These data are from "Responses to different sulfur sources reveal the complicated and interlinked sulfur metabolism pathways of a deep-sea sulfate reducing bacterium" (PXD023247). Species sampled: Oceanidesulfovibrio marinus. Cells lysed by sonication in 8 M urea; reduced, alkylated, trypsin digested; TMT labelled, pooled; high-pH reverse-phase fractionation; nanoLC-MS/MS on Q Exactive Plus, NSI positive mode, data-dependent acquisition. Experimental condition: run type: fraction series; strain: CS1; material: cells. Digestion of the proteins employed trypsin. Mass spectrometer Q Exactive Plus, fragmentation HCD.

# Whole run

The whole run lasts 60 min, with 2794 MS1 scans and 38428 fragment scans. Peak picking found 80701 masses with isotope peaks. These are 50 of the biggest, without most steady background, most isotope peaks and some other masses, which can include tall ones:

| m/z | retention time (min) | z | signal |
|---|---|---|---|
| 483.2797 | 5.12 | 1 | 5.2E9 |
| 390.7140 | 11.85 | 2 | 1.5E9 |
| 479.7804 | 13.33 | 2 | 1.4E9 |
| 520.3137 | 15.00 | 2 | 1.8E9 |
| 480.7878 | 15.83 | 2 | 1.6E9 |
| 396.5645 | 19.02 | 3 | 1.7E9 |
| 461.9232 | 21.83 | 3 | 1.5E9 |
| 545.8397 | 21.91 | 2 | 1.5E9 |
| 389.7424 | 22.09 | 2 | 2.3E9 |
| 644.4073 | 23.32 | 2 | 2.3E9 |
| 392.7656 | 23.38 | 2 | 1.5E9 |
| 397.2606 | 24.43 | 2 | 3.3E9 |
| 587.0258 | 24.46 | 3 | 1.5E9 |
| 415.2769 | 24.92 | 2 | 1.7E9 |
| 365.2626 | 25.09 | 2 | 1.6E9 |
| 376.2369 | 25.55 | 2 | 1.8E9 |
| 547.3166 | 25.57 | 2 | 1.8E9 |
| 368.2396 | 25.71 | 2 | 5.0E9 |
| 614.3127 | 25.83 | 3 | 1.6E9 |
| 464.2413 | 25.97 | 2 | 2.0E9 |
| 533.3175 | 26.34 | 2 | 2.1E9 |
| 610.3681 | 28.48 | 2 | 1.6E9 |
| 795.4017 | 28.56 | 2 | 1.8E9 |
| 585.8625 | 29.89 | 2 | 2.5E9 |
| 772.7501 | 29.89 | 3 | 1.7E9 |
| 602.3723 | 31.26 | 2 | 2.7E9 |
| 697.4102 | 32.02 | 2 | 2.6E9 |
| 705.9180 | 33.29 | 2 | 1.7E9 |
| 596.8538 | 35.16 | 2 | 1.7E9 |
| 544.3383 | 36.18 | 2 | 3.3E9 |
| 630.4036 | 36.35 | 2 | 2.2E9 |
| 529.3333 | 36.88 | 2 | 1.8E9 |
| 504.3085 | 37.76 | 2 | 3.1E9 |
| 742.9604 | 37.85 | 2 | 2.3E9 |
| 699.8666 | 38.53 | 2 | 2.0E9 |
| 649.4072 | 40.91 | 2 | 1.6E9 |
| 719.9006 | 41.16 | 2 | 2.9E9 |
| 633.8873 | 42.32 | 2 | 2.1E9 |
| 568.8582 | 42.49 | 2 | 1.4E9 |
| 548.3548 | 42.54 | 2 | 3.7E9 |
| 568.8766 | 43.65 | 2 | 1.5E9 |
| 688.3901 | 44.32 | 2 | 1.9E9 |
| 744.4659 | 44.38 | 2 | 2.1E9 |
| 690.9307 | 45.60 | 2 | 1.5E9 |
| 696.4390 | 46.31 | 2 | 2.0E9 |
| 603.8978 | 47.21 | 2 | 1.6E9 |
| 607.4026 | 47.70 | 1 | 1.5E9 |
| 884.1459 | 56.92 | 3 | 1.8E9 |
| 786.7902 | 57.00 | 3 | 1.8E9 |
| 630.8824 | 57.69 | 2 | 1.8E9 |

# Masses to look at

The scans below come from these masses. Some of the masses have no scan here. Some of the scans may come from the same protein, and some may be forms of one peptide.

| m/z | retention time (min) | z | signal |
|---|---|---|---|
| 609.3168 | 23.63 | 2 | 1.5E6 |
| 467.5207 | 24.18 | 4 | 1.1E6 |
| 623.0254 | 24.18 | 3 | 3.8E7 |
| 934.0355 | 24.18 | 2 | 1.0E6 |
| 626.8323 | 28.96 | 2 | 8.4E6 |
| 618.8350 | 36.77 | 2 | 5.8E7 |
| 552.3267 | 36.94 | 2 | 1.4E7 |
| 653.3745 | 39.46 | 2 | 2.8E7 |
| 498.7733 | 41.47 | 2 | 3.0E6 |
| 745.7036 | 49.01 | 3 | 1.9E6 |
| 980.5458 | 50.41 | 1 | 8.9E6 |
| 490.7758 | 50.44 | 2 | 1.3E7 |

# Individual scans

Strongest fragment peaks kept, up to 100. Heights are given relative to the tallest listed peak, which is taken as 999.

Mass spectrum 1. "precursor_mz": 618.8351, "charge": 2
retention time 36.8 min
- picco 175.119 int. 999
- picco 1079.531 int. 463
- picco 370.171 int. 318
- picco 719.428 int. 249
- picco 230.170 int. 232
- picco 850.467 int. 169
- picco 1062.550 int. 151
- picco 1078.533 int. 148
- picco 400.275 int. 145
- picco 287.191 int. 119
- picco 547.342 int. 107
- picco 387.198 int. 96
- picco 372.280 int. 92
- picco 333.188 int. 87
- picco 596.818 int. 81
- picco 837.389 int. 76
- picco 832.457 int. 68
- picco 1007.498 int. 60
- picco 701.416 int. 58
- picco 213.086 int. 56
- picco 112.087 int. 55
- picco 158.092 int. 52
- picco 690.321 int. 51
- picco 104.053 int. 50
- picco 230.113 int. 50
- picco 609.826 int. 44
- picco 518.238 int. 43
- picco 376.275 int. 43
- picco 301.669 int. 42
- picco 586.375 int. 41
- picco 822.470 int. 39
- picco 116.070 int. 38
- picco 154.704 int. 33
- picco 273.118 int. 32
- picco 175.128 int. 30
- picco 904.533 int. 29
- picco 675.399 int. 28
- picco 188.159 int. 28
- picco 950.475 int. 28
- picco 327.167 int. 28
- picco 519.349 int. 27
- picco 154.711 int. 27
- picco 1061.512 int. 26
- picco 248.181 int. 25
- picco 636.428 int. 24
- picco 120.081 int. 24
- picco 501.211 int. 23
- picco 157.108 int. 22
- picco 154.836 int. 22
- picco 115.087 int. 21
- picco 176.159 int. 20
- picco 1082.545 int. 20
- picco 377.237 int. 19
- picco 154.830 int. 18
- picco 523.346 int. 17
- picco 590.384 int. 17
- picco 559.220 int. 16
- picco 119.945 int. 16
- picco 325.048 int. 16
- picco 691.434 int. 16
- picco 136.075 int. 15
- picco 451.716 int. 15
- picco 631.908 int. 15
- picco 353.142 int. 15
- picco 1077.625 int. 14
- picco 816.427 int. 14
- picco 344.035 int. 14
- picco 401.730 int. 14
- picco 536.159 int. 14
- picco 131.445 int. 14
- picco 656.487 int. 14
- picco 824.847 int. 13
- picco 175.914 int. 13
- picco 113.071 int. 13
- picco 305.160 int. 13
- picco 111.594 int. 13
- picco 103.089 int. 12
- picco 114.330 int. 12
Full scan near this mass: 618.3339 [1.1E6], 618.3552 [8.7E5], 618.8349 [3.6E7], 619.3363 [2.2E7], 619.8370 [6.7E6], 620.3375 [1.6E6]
Peptide call: [TMT6plex]-GLFATMPDR [99%]
Peak labels: 175.119: y1+ | 387.198: y3+ | 518.238: y4+ | 690.321: y6+ | 837.389: y7+ | 950.475: y8+ | 287.191: b1+ | 400.275: b2+ | 547.342: b3+ | 719.428: b5+ | 850.467: b6+ | 1062.550: b8+ | 157.108: y1-H2O+ | 158.092: y1-NH3+ | 273.118: y2-NH3+ | 370.171: y3-NH3+ | 501.211: y4-NH3+ | 701.416: b5-H2O+ | 832.457: b6-H2O+ | 372.280: a2+ | 519.349: a3+ | 691.434: a5+ | 822.470: a6+ | 609.826: precursor-H2O++ | 213.086: int(PD) | 104.053: M immonium | 112.087: R-NH3 immonium | 120.081: F immonium | 230.170: cleaved tag

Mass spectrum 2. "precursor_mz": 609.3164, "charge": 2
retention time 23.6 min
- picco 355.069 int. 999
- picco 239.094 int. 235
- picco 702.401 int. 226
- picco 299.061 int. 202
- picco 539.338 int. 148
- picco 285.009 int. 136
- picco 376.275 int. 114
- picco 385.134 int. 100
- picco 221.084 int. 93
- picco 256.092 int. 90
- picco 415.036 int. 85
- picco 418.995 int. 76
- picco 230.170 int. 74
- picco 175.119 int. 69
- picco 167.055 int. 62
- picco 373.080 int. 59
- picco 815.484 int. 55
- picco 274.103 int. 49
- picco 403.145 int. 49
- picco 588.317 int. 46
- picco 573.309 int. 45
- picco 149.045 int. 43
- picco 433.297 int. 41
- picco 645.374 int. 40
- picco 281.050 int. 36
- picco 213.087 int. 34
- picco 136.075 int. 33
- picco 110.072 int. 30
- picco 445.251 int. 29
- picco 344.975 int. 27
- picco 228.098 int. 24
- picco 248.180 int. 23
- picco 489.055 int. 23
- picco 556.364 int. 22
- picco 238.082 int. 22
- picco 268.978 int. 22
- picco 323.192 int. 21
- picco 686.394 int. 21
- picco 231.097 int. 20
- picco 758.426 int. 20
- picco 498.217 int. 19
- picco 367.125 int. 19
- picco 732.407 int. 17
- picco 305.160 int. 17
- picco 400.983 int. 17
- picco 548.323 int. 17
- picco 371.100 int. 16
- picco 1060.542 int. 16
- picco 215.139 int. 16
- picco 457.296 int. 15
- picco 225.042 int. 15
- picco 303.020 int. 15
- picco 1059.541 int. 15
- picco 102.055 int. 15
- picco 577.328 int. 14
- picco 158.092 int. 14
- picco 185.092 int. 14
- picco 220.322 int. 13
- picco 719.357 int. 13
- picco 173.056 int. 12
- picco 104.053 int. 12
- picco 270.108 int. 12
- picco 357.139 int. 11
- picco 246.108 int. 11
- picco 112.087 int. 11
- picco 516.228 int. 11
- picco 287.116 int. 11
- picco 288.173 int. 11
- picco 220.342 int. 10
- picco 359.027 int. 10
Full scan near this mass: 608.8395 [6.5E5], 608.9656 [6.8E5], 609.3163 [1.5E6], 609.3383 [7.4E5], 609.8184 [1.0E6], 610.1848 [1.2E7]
Peptide call: DGTEIYYK[TMT6plex] [99%]
Peak labels: 376.275: y1+ | 539.338: y2+ | 702.401: y3+ | 815.484: y4+ | 173.056: b2+ | 274.103: b3+ | 403.145: b4+ | 516.228: b5+ | 256.092: b3-H2O+ | 385.134: b4-H2O+ | 498.217: b5-H2O+ | 246.108: a3+ | 102.055: E immonium | 136.075: Y immonium | 230.170: cleaved tag

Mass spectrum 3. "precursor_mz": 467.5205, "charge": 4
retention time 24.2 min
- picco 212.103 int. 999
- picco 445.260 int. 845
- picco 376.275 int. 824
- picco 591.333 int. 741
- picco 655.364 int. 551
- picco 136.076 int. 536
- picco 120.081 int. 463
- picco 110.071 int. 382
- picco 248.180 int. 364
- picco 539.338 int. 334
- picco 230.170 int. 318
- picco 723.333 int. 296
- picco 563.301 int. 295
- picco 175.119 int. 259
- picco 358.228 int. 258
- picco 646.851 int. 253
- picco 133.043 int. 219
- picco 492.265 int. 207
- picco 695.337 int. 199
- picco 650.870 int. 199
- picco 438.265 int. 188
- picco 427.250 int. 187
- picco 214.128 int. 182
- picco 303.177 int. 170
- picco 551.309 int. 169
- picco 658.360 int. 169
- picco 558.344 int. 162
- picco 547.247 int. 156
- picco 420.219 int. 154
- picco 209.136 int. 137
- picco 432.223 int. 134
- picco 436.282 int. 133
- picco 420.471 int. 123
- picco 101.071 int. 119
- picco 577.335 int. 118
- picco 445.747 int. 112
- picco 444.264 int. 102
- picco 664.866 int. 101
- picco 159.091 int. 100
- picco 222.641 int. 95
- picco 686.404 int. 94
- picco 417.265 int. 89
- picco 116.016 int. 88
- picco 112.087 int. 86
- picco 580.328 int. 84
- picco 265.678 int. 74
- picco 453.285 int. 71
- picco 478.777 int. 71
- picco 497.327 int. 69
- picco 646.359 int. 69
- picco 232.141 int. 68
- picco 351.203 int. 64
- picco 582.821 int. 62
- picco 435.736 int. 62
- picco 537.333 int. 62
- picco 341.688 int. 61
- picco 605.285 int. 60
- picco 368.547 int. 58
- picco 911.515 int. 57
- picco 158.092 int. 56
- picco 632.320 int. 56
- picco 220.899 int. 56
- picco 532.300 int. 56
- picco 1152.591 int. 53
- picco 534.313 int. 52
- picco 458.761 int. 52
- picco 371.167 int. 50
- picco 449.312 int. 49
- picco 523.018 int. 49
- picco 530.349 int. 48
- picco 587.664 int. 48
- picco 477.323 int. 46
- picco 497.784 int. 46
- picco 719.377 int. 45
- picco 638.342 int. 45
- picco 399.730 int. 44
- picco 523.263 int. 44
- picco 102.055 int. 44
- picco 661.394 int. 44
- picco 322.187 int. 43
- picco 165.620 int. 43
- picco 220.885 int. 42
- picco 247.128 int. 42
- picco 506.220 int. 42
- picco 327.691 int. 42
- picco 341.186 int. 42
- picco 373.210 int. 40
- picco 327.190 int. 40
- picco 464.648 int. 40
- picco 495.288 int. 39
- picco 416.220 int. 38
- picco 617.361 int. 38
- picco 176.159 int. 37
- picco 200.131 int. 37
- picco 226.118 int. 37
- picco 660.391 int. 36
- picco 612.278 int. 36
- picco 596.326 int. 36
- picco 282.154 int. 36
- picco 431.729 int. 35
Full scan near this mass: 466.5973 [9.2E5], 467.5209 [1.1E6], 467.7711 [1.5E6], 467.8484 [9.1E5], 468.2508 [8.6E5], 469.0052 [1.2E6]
Peptide call: [TMT6plex]-QSLQNRPQFYK[TMT6plex] [99%]
Peak labels: 376.275: y1+ | 539.338: y2+ | 911.515: y5+ | 534.313: y6++ | 655.364: y8++ | 358.228: b1+ | 445.260: b2+ | 558.344: b3+ | 686.404: b4+ | 478.777: b6++ | 591.333: b8++ | 664.866: b9++ | 646.851: y8-NH3++ | 427.250: b2-H2O+ | 582.821: b8-NH3++ | 417.265: a2+ | 530.349: a3+ | 101.071: Q immonium | 112.087: R-NH3 immonium | 120.081: F immonium | 136.076: Y immonium | 230.170: cleaved tag

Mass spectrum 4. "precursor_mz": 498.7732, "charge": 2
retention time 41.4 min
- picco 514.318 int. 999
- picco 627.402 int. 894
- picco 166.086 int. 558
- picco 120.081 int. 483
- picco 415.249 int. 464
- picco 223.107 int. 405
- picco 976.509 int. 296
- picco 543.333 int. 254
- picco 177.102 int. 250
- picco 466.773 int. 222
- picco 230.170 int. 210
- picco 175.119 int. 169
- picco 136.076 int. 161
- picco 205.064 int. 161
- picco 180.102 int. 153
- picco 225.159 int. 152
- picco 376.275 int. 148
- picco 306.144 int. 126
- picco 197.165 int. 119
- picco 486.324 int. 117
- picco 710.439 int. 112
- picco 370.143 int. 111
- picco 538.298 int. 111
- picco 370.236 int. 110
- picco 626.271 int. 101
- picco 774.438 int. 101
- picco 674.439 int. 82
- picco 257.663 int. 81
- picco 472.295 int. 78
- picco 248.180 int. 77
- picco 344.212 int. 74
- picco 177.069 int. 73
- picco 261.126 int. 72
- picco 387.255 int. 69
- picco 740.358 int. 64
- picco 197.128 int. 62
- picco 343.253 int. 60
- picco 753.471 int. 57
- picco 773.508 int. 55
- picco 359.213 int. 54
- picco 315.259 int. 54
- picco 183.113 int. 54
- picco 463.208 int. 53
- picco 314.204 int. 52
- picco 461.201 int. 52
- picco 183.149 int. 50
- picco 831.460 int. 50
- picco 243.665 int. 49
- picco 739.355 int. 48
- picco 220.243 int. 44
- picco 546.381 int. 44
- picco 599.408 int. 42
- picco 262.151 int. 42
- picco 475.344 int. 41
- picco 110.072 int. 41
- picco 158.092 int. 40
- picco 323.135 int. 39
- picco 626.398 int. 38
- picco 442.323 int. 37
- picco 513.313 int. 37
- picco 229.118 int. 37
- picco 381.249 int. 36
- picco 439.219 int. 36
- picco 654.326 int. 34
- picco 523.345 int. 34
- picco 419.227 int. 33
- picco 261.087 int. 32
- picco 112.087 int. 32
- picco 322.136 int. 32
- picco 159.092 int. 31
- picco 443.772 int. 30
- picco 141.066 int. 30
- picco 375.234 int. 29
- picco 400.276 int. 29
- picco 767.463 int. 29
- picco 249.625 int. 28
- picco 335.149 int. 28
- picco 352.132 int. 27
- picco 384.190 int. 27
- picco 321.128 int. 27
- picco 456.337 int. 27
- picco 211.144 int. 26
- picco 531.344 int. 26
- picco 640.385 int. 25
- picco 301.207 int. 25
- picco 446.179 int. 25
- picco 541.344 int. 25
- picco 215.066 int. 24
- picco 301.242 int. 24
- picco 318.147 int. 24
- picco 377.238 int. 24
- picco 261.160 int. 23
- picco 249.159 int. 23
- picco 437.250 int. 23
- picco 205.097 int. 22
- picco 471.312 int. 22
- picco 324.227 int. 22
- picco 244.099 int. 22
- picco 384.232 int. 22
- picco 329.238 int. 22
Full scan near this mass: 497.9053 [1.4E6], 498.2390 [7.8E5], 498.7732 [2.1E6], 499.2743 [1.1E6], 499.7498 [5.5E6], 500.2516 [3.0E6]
Peptide call: [TMT6plex]-NAVLM[Oxidation]GF [99%]
Peak labels: 166.086: y1+ | 223.107: y2+ | 370.143: y3+ | 344.212: b1+ | 415.249: b2+ | 514.318: b3+ | 627.402: b4+ | 774.438: b5+ | 831.460: b6+ | 205.097: y2-H2O+ | 306.144: y3-CH4SO+ | 352.132: y3-H2O+ | 419.227: y4-CH4SO+ | 710.439: b5-CH4SO+ | 767.463: b6-CH4SO+ | 387.255: a2+ | 486.324: a3+ | 599.408: a4+ | 466.773: precursor-CH4SO++ | 177.069: int(M[Oxidation]G-CO) | 205.064: int(M[Oxidation]G) | 261.126: int(LM[Oxidation]) | 318.147: int(LM[Oxidation]G) | 120.081: F immonium | 230.170: cleaved tag

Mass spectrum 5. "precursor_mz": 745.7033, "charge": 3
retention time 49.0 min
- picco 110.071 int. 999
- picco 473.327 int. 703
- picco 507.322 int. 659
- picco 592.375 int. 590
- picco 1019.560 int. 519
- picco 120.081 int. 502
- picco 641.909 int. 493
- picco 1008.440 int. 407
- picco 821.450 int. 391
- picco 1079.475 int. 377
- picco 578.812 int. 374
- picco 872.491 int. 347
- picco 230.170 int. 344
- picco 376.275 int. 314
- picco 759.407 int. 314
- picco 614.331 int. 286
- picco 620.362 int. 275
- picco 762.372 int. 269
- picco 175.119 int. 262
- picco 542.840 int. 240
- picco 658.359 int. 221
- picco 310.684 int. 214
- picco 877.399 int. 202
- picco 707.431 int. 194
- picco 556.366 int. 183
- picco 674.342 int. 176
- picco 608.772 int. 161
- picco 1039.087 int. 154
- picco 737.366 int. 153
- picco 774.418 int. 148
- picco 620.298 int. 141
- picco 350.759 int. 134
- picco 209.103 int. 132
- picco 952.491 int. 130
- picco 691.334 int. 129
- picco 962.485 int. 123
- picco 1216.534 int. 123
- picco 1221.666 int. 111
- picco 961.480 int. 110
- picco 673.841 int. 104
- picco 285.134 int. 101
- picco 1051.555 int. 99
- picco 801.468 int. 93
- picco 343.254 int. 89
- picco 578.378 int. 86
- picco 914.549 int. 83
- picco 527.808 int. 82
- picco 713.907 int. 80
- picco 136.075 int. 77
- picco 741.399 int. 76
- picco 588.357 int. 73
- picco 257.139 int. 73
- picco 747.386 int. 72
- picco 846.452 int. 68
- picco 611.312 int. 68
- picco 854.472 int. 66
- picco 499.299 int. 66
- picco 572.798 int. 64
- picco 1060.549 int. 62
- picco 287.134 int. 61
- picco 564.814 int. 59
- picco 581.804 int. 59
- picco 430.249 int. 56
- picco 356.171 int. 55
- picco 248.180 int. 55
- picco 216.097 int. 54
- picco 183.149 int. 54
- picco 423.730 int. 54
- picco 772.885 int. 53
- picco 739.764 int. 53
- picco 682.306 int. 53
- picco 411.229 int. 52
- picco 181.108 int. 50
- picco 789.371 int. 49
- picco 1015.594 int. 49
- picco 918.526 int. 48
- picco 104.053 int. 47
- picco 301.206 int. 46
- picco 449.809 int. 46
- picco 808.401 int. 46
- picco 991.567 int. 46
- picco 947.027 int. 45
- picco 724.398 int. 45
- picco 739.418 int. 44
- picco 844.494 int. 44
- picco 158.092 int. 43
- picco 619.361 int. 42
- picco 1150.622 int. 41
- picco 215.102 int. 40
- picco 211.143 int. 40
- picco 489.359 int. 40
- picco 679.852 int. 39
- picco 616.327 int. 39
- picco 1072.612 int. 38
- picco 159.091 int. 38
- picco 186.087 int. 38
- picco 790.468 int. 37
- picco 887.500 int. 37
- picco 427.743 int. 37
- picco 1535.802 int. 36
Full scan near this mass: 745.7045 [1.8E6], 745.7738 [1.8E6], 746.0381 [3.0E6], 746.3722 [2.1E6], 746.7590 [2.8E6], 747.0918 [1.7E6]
Peptide call: [TMT6plex]-AELDTIFHAMDAAGTASER [99%]
Peak labels: 175.119: y1+ | 620.298: y6+ | 691.334: y7+ | 762.372: y8+ | 877.399: y9+ | 1008.440: y10+ | 1079.475: y11+ | 1216.534: y12+ | 608.772: y12++ | 682.306: y13++ | 789.371: y15++ | 301.206: b1+ | 430.249: b2+ | 658.359: b4+ | 759.407: b5+ | 872.491: b6+ | 1019.560: b7+ | 578.812: b8++ | 614.331: b9++ | 679.852: b10++ | 737.366: b11++ | 772.885: b12++ | 808.401: b13++ | 158.092: y1-NH3+ | 287.134: y2-NH3+ | 741.399: b5-H2O+ | 854.472: b6-H2O+ | 844.494: a6+ | 991.567: a7+ | 181.108: int(HA-CO) | 209.103: int(HA) | 257.139: int(FH-CO) | 285.134: int(FH) | 356.171: int(FHA) | 104.053: M immonium | 110.071: H immonium | 120.081: F immonium | 230.170: cleaved tag
Probable second peptide in the scan: [TMT6plex]-LK[TMT6plex]PTDAVVMPLTFTSR (3+), giving 611.312: y5+ | 724.398: y6+ | 821.450: y7+ | 952.491: y8+ | 1051.555: y9+ | 1150.622: y10+ | 1221.666: y11+

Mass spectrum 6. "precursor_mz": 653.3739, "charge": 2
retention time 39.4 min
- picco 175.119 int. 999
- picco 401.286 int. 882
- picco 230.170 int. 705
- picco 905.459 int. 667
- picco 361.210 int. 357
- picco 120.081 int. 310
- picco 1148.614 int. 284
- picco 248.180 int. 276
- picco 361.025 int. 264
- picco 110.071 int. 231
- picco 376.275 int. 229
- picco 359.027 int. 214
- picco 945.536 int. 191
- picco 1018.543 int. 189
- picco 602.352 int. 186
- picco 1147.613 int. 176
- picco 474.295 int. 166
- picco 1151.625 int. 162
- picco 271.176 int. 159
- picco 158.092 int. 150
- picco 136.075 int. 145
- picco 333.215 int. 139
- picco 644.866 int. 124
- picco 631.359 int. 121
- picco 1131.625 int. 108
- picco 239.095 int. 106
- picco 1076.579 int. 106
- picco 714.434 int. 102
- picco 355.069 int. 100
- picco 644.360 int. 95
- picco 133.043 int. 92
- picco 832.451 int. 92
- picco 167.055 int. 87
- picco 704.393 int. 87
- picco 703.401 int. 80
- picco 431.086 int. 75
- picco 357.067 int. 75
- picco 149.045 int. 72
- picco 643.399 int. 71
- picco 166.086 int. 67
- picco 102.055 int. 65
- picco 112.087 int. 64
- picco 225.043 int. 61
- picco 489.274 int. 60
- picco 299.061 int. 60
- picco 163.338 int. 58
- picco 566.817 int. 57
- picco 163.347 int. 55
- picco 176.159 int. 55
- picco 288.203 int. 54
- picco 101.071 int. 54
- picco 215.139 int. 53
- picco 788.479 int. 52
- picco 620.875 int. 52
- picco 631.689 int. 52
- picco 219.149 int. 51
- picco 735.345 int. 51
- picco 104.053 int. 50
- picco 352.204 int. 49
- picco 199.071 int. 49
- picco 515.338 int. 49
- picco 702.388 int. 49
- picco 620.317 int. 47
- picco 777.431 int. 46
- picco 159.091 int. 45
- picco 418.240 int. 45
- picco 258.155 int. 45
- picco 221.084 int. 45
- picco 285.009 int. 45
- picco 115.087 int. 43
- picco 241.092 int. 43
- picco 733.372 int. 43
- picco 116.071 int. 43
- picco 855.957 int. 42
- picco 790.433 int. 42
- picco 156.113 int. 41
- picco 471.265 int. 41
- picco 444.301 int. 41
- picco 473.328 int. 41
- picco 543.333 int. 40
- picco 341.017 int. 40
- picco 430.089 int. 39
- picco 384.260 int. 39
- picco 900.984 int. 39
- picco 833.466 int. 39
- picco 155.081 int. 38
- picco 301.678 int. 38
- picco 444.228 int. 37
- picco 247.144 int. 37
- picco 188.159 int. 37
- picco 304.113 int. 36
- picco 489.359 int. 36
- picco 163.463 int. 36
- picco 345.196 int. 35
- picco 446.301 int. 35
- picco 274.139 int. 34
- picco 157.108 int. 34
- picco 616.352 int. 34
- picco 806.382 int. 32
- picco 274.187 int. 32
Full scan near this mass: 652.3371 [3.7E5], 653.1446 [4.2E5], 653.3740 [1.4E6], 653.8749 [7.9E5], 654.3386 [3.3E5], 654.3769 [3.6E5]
Peptide call: [TMT6plex]-MLQTSDLLR [99%]
Peak labels: 175.119: y1+ | 288.203: y2+ | 401.286: y3+ | 704.393: y6+ | 832.451: y7+ | 945.536: y8+ | 361.210: b1+ | 474.295: b2+ | 602.352: b3+ | 703.401: b4+ | 790.433: b5+ | 905.459: b6+ | 1018.543: b7+ | 1131.625: b8+ | 157.108: y1-H2O+ | 158.092: y1-NH3+ | 271.176: y2-NH3+ | 384.260: y3-NH3+ | 333.215: a1+ | 446.301: a2+ | 644.866: precursor-NH3++ | 304.113: int(TSD) | 101.071: Q immonium | 104.053: M immonium | 112.087: R-NH3 immonium | 230.170: cleaved tag

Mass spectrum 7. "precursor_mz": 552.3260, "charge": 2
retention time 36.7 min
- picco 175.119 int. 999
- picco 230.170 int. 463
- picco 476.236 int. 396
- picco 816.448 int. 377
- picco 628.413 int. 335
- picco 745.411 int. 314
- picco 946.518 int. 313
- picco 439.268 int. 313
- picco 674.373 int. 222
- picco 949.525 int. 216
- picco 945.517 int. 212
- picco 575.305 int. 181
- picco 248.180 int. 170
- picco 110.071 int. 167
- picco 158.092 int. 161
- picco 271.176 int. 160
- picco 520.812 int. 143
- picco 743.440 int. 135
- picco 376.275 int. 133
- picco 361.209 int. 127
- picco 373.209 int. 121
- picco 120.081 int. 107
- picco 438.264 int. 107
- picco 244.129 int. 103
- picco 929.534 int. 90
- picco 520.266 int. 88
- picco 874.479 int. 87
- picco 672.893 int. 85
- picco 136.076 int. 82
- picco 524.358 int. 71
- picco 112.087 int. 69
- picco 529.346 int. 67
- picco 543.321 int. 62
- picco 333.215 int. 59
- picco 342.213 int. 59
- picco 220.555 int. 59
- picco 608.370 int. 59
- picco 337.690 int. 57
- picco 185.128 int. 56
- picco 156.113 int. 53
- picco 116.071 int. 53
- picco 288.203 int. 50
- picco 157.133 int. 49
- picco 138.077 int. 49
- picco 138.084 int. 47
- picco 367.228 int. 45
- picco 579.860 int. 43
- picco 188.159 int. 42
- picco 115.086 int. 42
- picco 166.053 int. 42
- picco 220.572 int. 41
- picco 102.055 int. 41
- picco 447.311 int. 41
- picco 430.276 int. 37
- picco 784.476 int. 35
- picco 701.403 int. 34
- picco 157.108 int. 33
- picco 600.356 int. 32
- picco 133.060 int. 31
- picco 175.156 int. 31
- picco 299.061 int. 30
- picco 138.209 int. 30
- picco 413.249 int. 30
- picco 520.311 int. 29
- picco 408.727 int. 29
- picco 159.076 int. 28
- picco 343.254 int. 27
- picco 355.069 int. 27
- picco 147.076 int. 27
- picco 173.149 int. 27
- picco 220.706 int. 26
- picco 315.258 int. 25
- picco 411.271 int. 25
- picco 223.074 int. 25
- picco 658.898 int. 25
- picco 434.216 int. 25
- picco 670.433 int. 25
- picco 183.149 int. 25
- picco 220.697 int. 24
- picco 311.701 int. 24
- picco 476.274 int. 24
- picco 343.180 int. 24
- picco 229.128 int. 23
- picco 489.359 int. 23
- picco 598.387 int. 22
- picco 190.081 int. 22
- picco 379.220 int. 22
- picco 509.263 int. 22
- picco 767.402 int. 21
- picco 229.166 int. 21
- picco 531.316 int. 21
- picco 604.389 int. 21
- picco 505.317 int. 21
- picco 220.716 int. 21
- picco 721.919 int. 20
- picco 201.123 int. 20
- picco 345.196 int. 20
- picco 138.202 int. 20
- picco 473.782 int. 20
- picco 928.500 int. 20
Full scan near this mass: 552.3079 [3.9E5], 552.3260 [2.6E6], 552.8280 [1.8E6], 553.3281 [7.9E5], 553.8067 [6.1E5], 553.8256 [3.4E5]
Peptide call: [TMT6plex]-MDVVAAIR [99%]
Peak labels: 175.119: y1+ | 288.203: y2+ | 430.276: y4+ | 529.346: y5+ | 628.413: y6+ | 743.440: y7+ | 361.209: b1+ | 476.236: b2+ | 575.305: b3+ | 674.373: b4+ | 745.411: b5+ | 816.448: b6+ | 929.534: b7+ | 157.108: y1-H2O+ | 158.092: y1-NH3+ | 271.176: y2-NH3+ | 342.213: y3-NH3+ | 413.249: y4-NH3+ | 333.215: a1+ | 543.321: precursor-H2O++ | 157.133: int(AI-CO) | 185.128: int(AI) | 112.087: R-NH3 immonium | 230.170: cleaved tag

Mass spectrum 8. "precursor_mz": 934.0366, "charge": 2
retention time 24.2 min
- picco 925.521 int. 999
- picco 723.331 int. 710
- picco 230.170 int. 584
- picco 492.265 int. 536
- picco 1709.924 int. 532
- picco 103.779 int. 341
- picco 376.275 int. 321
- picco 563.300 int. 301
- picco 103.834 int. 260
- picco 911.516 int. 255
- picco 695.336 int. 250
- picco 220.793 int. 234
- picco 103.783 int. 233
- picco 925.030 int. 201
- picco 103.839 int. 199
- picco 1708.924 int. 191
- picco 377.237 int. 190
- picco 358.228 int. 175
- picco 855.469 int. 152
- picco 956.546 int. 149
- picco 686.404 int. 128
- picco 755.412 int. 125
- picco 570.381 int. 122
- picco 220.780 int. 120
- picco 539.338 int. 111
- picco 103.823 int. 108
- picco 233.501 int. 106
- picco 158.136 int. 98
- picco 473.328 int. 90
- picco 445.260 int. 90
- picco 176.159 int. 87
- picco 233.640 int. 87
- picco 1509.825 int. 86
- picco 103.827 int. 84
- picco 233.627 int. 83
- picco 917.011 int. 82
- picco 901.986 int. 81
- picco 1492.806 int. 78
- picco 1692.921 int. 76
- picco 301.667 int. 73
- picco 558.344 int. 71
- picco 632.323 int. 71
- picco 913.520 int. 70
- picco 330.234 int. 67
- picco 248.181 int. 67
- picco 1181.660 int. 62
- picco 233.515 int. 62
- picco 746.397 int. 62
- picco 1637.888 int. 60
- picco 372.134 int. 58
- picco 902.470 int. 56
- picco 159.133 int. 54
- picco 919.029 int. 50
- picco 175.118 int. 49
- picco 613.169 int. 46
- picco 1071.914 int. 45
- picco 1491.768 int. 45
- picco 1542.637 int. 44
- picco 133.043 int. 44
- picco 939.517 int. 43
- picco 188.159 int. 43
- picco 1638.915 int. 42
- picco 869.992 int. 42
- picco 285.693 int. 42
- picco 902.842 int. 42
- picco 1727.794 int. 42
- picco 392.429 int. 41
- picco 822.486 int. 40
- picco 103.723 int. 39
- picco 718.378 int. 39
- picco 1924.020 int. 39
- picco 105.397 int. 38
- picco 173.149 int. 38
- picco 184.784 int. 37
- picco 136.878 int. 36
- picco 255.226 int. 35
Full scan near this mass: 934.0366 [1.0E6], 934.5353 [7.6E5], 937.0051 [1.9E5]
The same neutral mass as scan 3, at another charge and at about the same time. Shared peaks include that scan's b1+, b2+, b3+, b4+, y1+, y2+ and y5+.
Peptide call: [TMT6plex]-QSLQNRPQFYK[TMT6plex] [99%]
Peak labels: 376.275: y1+ | 539.338: y2+ | 911.516: y5+ | 1509.825: y10+ | 358.228: b1+ | 445.260: b2+ | 558.344: b3+ | 686.404: b4+ | 956.546: b6+ | 1181.660: b8+ | 746.397: b10++ | 1492.806: y10-NH3+ | 939.517: b6-NH3+ | 330.234: a1+ | 925.030: precursor-H2O++ | 925.521: precursor-NH3++ | 230.170: cleaved tag

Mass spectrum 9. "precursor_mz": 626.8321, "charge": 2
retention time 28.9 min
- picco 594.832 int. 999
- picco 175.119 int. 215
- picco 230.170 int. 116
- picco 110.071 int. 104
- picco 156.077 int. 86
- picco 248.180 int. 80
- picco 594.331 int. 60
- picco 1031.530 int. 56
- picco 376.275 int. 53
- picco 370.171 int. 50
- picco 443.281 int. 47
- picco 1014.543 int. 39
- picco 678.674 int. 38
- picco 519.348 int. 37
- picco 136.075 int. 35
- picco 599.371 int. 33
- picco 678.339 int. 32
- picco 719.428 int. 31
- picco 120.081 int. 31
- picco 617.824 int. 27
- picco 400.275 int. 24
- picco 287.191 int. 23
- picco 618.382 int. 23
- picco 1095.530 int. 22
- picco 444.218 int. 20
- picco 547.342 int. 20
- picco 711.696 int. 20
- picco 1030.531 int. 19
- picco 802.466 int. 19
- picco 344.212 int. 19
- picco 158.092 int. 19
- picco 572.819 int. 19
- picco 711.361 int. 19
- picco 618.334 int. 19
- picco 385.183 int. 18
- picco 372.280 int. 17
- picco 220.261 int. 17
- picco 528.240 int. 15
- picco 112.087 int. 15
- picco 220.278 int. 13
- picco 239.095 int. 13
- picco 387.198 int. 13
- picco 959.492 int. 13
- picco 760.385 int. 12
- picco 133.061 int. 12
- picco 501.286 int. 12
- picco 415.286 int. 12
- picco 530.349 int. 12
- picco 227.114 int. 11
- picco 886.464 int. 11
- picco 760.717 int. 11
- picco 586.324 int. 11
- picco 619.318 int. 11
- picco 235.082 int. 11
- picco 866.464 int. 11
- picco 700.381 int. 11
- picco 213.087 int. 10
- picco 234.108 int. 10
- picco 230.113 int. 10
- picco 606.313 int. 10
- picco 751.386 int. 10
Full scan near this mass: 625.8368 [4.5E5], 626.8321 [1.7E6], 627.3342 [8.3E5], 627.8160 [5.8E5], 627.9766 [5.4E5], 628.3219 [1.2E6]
Against scan 1, the neutral mass is about 15.99 Da heavier. Shared peaks include scan 1's b1+, b2+, b3+, b5+, y1+ and y3+. Shifted by that mass: that scan's b6+ to 866.464.
Peptide call: [TMT6plex]-GLFATM[Oxidation]PDR [99%]
Peak labels: 175.119: y1+ | 387.198: y3+ | 287.191: b1+ | 400.275: b2+ | 547.342: b3+ | 618.382: b4+ | 719.428: b5+ | 866.464: b6+ | 158.092: y1-NH3+ | 370.171: y3-NH3+ | 802.466: b6-CH4SO+ | 1014.543: b8-CH4SO+ | 372.280: a2+ | 519.348: a3+ | 594.832: precursor-CH4SO++ | 617.824: precursor-H2O++ | 112.087: R-NH3 immonium | 120.081: F immonium | 230.170: cleaved tag

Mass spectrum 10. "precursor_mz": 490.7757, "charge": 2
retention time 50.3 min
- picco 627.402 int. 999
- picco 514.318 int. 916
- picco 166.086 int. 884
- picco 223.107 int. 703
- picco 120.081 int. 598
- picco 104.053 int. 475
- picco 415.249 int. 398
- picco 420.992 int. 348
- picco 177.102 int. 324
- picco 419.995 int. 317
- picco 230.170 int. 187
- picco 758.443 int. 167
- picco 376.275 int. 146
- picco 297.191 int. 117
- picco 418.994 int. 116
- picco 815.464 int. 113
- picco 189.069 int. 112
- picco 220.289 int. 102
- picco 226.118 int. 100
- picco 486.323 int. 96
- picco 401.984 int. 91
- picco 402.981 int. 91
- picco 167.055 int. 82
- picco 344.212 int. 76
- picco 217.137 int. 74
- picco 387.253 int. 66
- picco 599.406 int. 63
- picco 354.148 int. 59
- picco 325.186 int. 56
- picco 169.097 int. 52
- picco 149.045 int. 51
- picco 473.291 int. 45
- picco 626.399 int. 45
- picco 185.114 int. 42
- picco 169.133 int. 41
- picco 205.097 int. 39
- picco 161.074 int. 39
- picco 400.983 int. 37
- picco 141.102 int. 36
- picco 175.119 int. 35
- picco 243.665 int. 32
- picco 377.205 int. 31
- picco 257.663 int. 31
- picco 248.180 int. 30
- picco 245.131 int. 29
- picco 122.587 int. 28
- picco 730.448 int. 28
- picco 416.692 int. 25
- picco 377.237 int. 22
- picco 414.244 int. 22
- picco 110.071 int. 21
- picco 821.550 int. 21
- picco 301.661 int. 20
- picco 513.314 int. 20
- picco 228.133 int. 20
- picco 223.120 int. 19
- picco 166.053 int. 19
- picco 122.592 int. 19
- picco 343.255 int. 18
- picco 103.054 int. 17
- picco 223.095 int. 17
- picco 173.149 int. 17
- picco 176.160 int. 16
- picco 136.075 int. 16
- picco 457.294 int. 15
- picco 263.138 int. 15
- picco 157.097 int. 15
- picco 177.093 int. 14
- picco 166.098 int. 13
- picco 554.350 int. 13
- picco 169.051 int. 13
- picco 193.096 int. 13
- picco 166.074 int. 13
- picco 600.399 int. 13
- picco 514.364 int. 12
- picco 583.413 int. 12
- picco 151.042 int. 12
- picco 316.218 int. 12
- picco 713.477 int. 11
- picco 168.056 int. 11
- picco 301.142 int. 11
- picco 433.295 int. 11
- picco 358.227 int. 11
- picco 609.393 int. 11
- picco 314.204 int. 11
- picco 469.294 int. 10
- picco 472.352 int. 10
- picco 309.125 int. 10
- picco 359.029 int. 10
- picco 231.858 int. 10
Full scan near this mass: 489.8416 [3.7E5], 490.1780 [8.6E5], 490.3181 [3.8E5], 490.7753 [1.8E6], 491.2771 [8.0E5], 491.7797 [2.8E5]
Compared with scan 4, the neutral mass is about 16.00 Da lighter. Recurring here: scan 4's b1+, b2+, b3+, b4+, y1+ and y2+. Shifted by that mass: that scan's b5+ to 758.443, b6+ to 815.464, y3+ to 354.148.
Peptide call: [TMT6plex]-NAVLMGF [98%]
Peak labels: 166.086: y1+ | 223.107: y2+ | 354.148: y3+ | 344.212: b1+ | 415.249: b2+ | 514.318: b3+ | 627.402: b4+ | 758.443: b5+ | 815.464: b6+ | 205.097: y2-H2O+ | 609.393: b4-H2O+ | 316.218: a1+ | 387.253: a2+ | 486.323: a3+ | 599.406: a4+ | 730.448: a5+ | 161.074: int(MG-CO) | 189.069: int(MG) | 217.137: int(LM-CO) | 245.131: int(LM) | 104.053: M immonium | 120.081: F immonium | 230.170: cleaved tag

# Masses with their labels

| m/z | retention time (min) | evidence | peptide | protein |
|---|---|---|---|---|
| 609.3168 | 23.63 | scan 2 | DGTEIYYK[TMT6plex] | Alpha/beta hydrolase (A0ABX6NHH8) |
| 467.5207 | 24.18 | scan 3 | [TMT6plex]-QSLQNRPQFYK[TMT6plex] | Alpha/beta hydrolase (A0ABX6NHH8) |
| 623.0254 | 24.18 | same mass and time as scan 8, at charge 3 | [TMT6plex]-QSLQNRPQFYK[TMT6plex] | Alpha/beta hydrolase (A0ABX6NHH8) |
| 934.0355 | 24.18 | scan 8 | [TMT6plex]-QSLQNRPQFYK[TMT6plex] | Alpha/beta hydrolase (A0ABX6NHH8) |
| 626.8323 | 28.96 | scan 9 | [TMT6plex]-GLFATM[Oxidation]PDR | Alpha/beta hydrolase (A0ABX6NHH8) |
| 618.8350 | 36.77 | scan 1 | [TMT6plex]-GLFATMPDR | Alpha/beta hydrolase (A0ABX6NHH8) |
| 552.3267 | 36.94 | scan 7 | [TMT6plex]-MDVVAAIR | ABC transporter permease (A0A6P1ZF27) |
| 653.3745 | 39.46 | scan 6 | [TMT6plex]-MLQTSDLLR | ABC transporter permease (A0A6P1ZF27) |
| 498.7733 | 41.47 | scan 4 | [TMT6plex]-NAVLM[Oxidation]GF | Alpha/beta hydrolase (A0ABX6NHH8) |
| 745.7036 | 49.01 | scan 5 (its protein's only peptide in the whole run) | [TMT6plex]-AELDTIFHAMDAAGTASER | Alpha/beta hydrolase (A0ABX6NJH5) (rests on one peptide) |
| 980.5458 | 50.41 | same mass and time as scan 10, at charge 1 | [TMT6plex]-NAVLMGF | Alpha/beta hydrolase (A0ABX6NHH8) |
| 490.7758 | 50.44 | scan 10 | [TMT6plex]-NAVLMGF | Alpha/beta hydrolase (A0ABX6NHH8) |

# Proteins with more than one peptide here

- Scans 1, 2, 3, 4, 8, 9 and 10: 4 peptides of Alpha/beta hydrolase (E8L03_09060, A0ABX6NHH8). These scans cover residues 8-15, 88-94, 147-157 and 255-263 of its 274 residues.
- Scans 6 and 7: 2 peptides of ABC transporter permease (DQK91_13210, A0A6P1ZF27). These scans cover residues 1-9 and 387-394 of its 396 residues.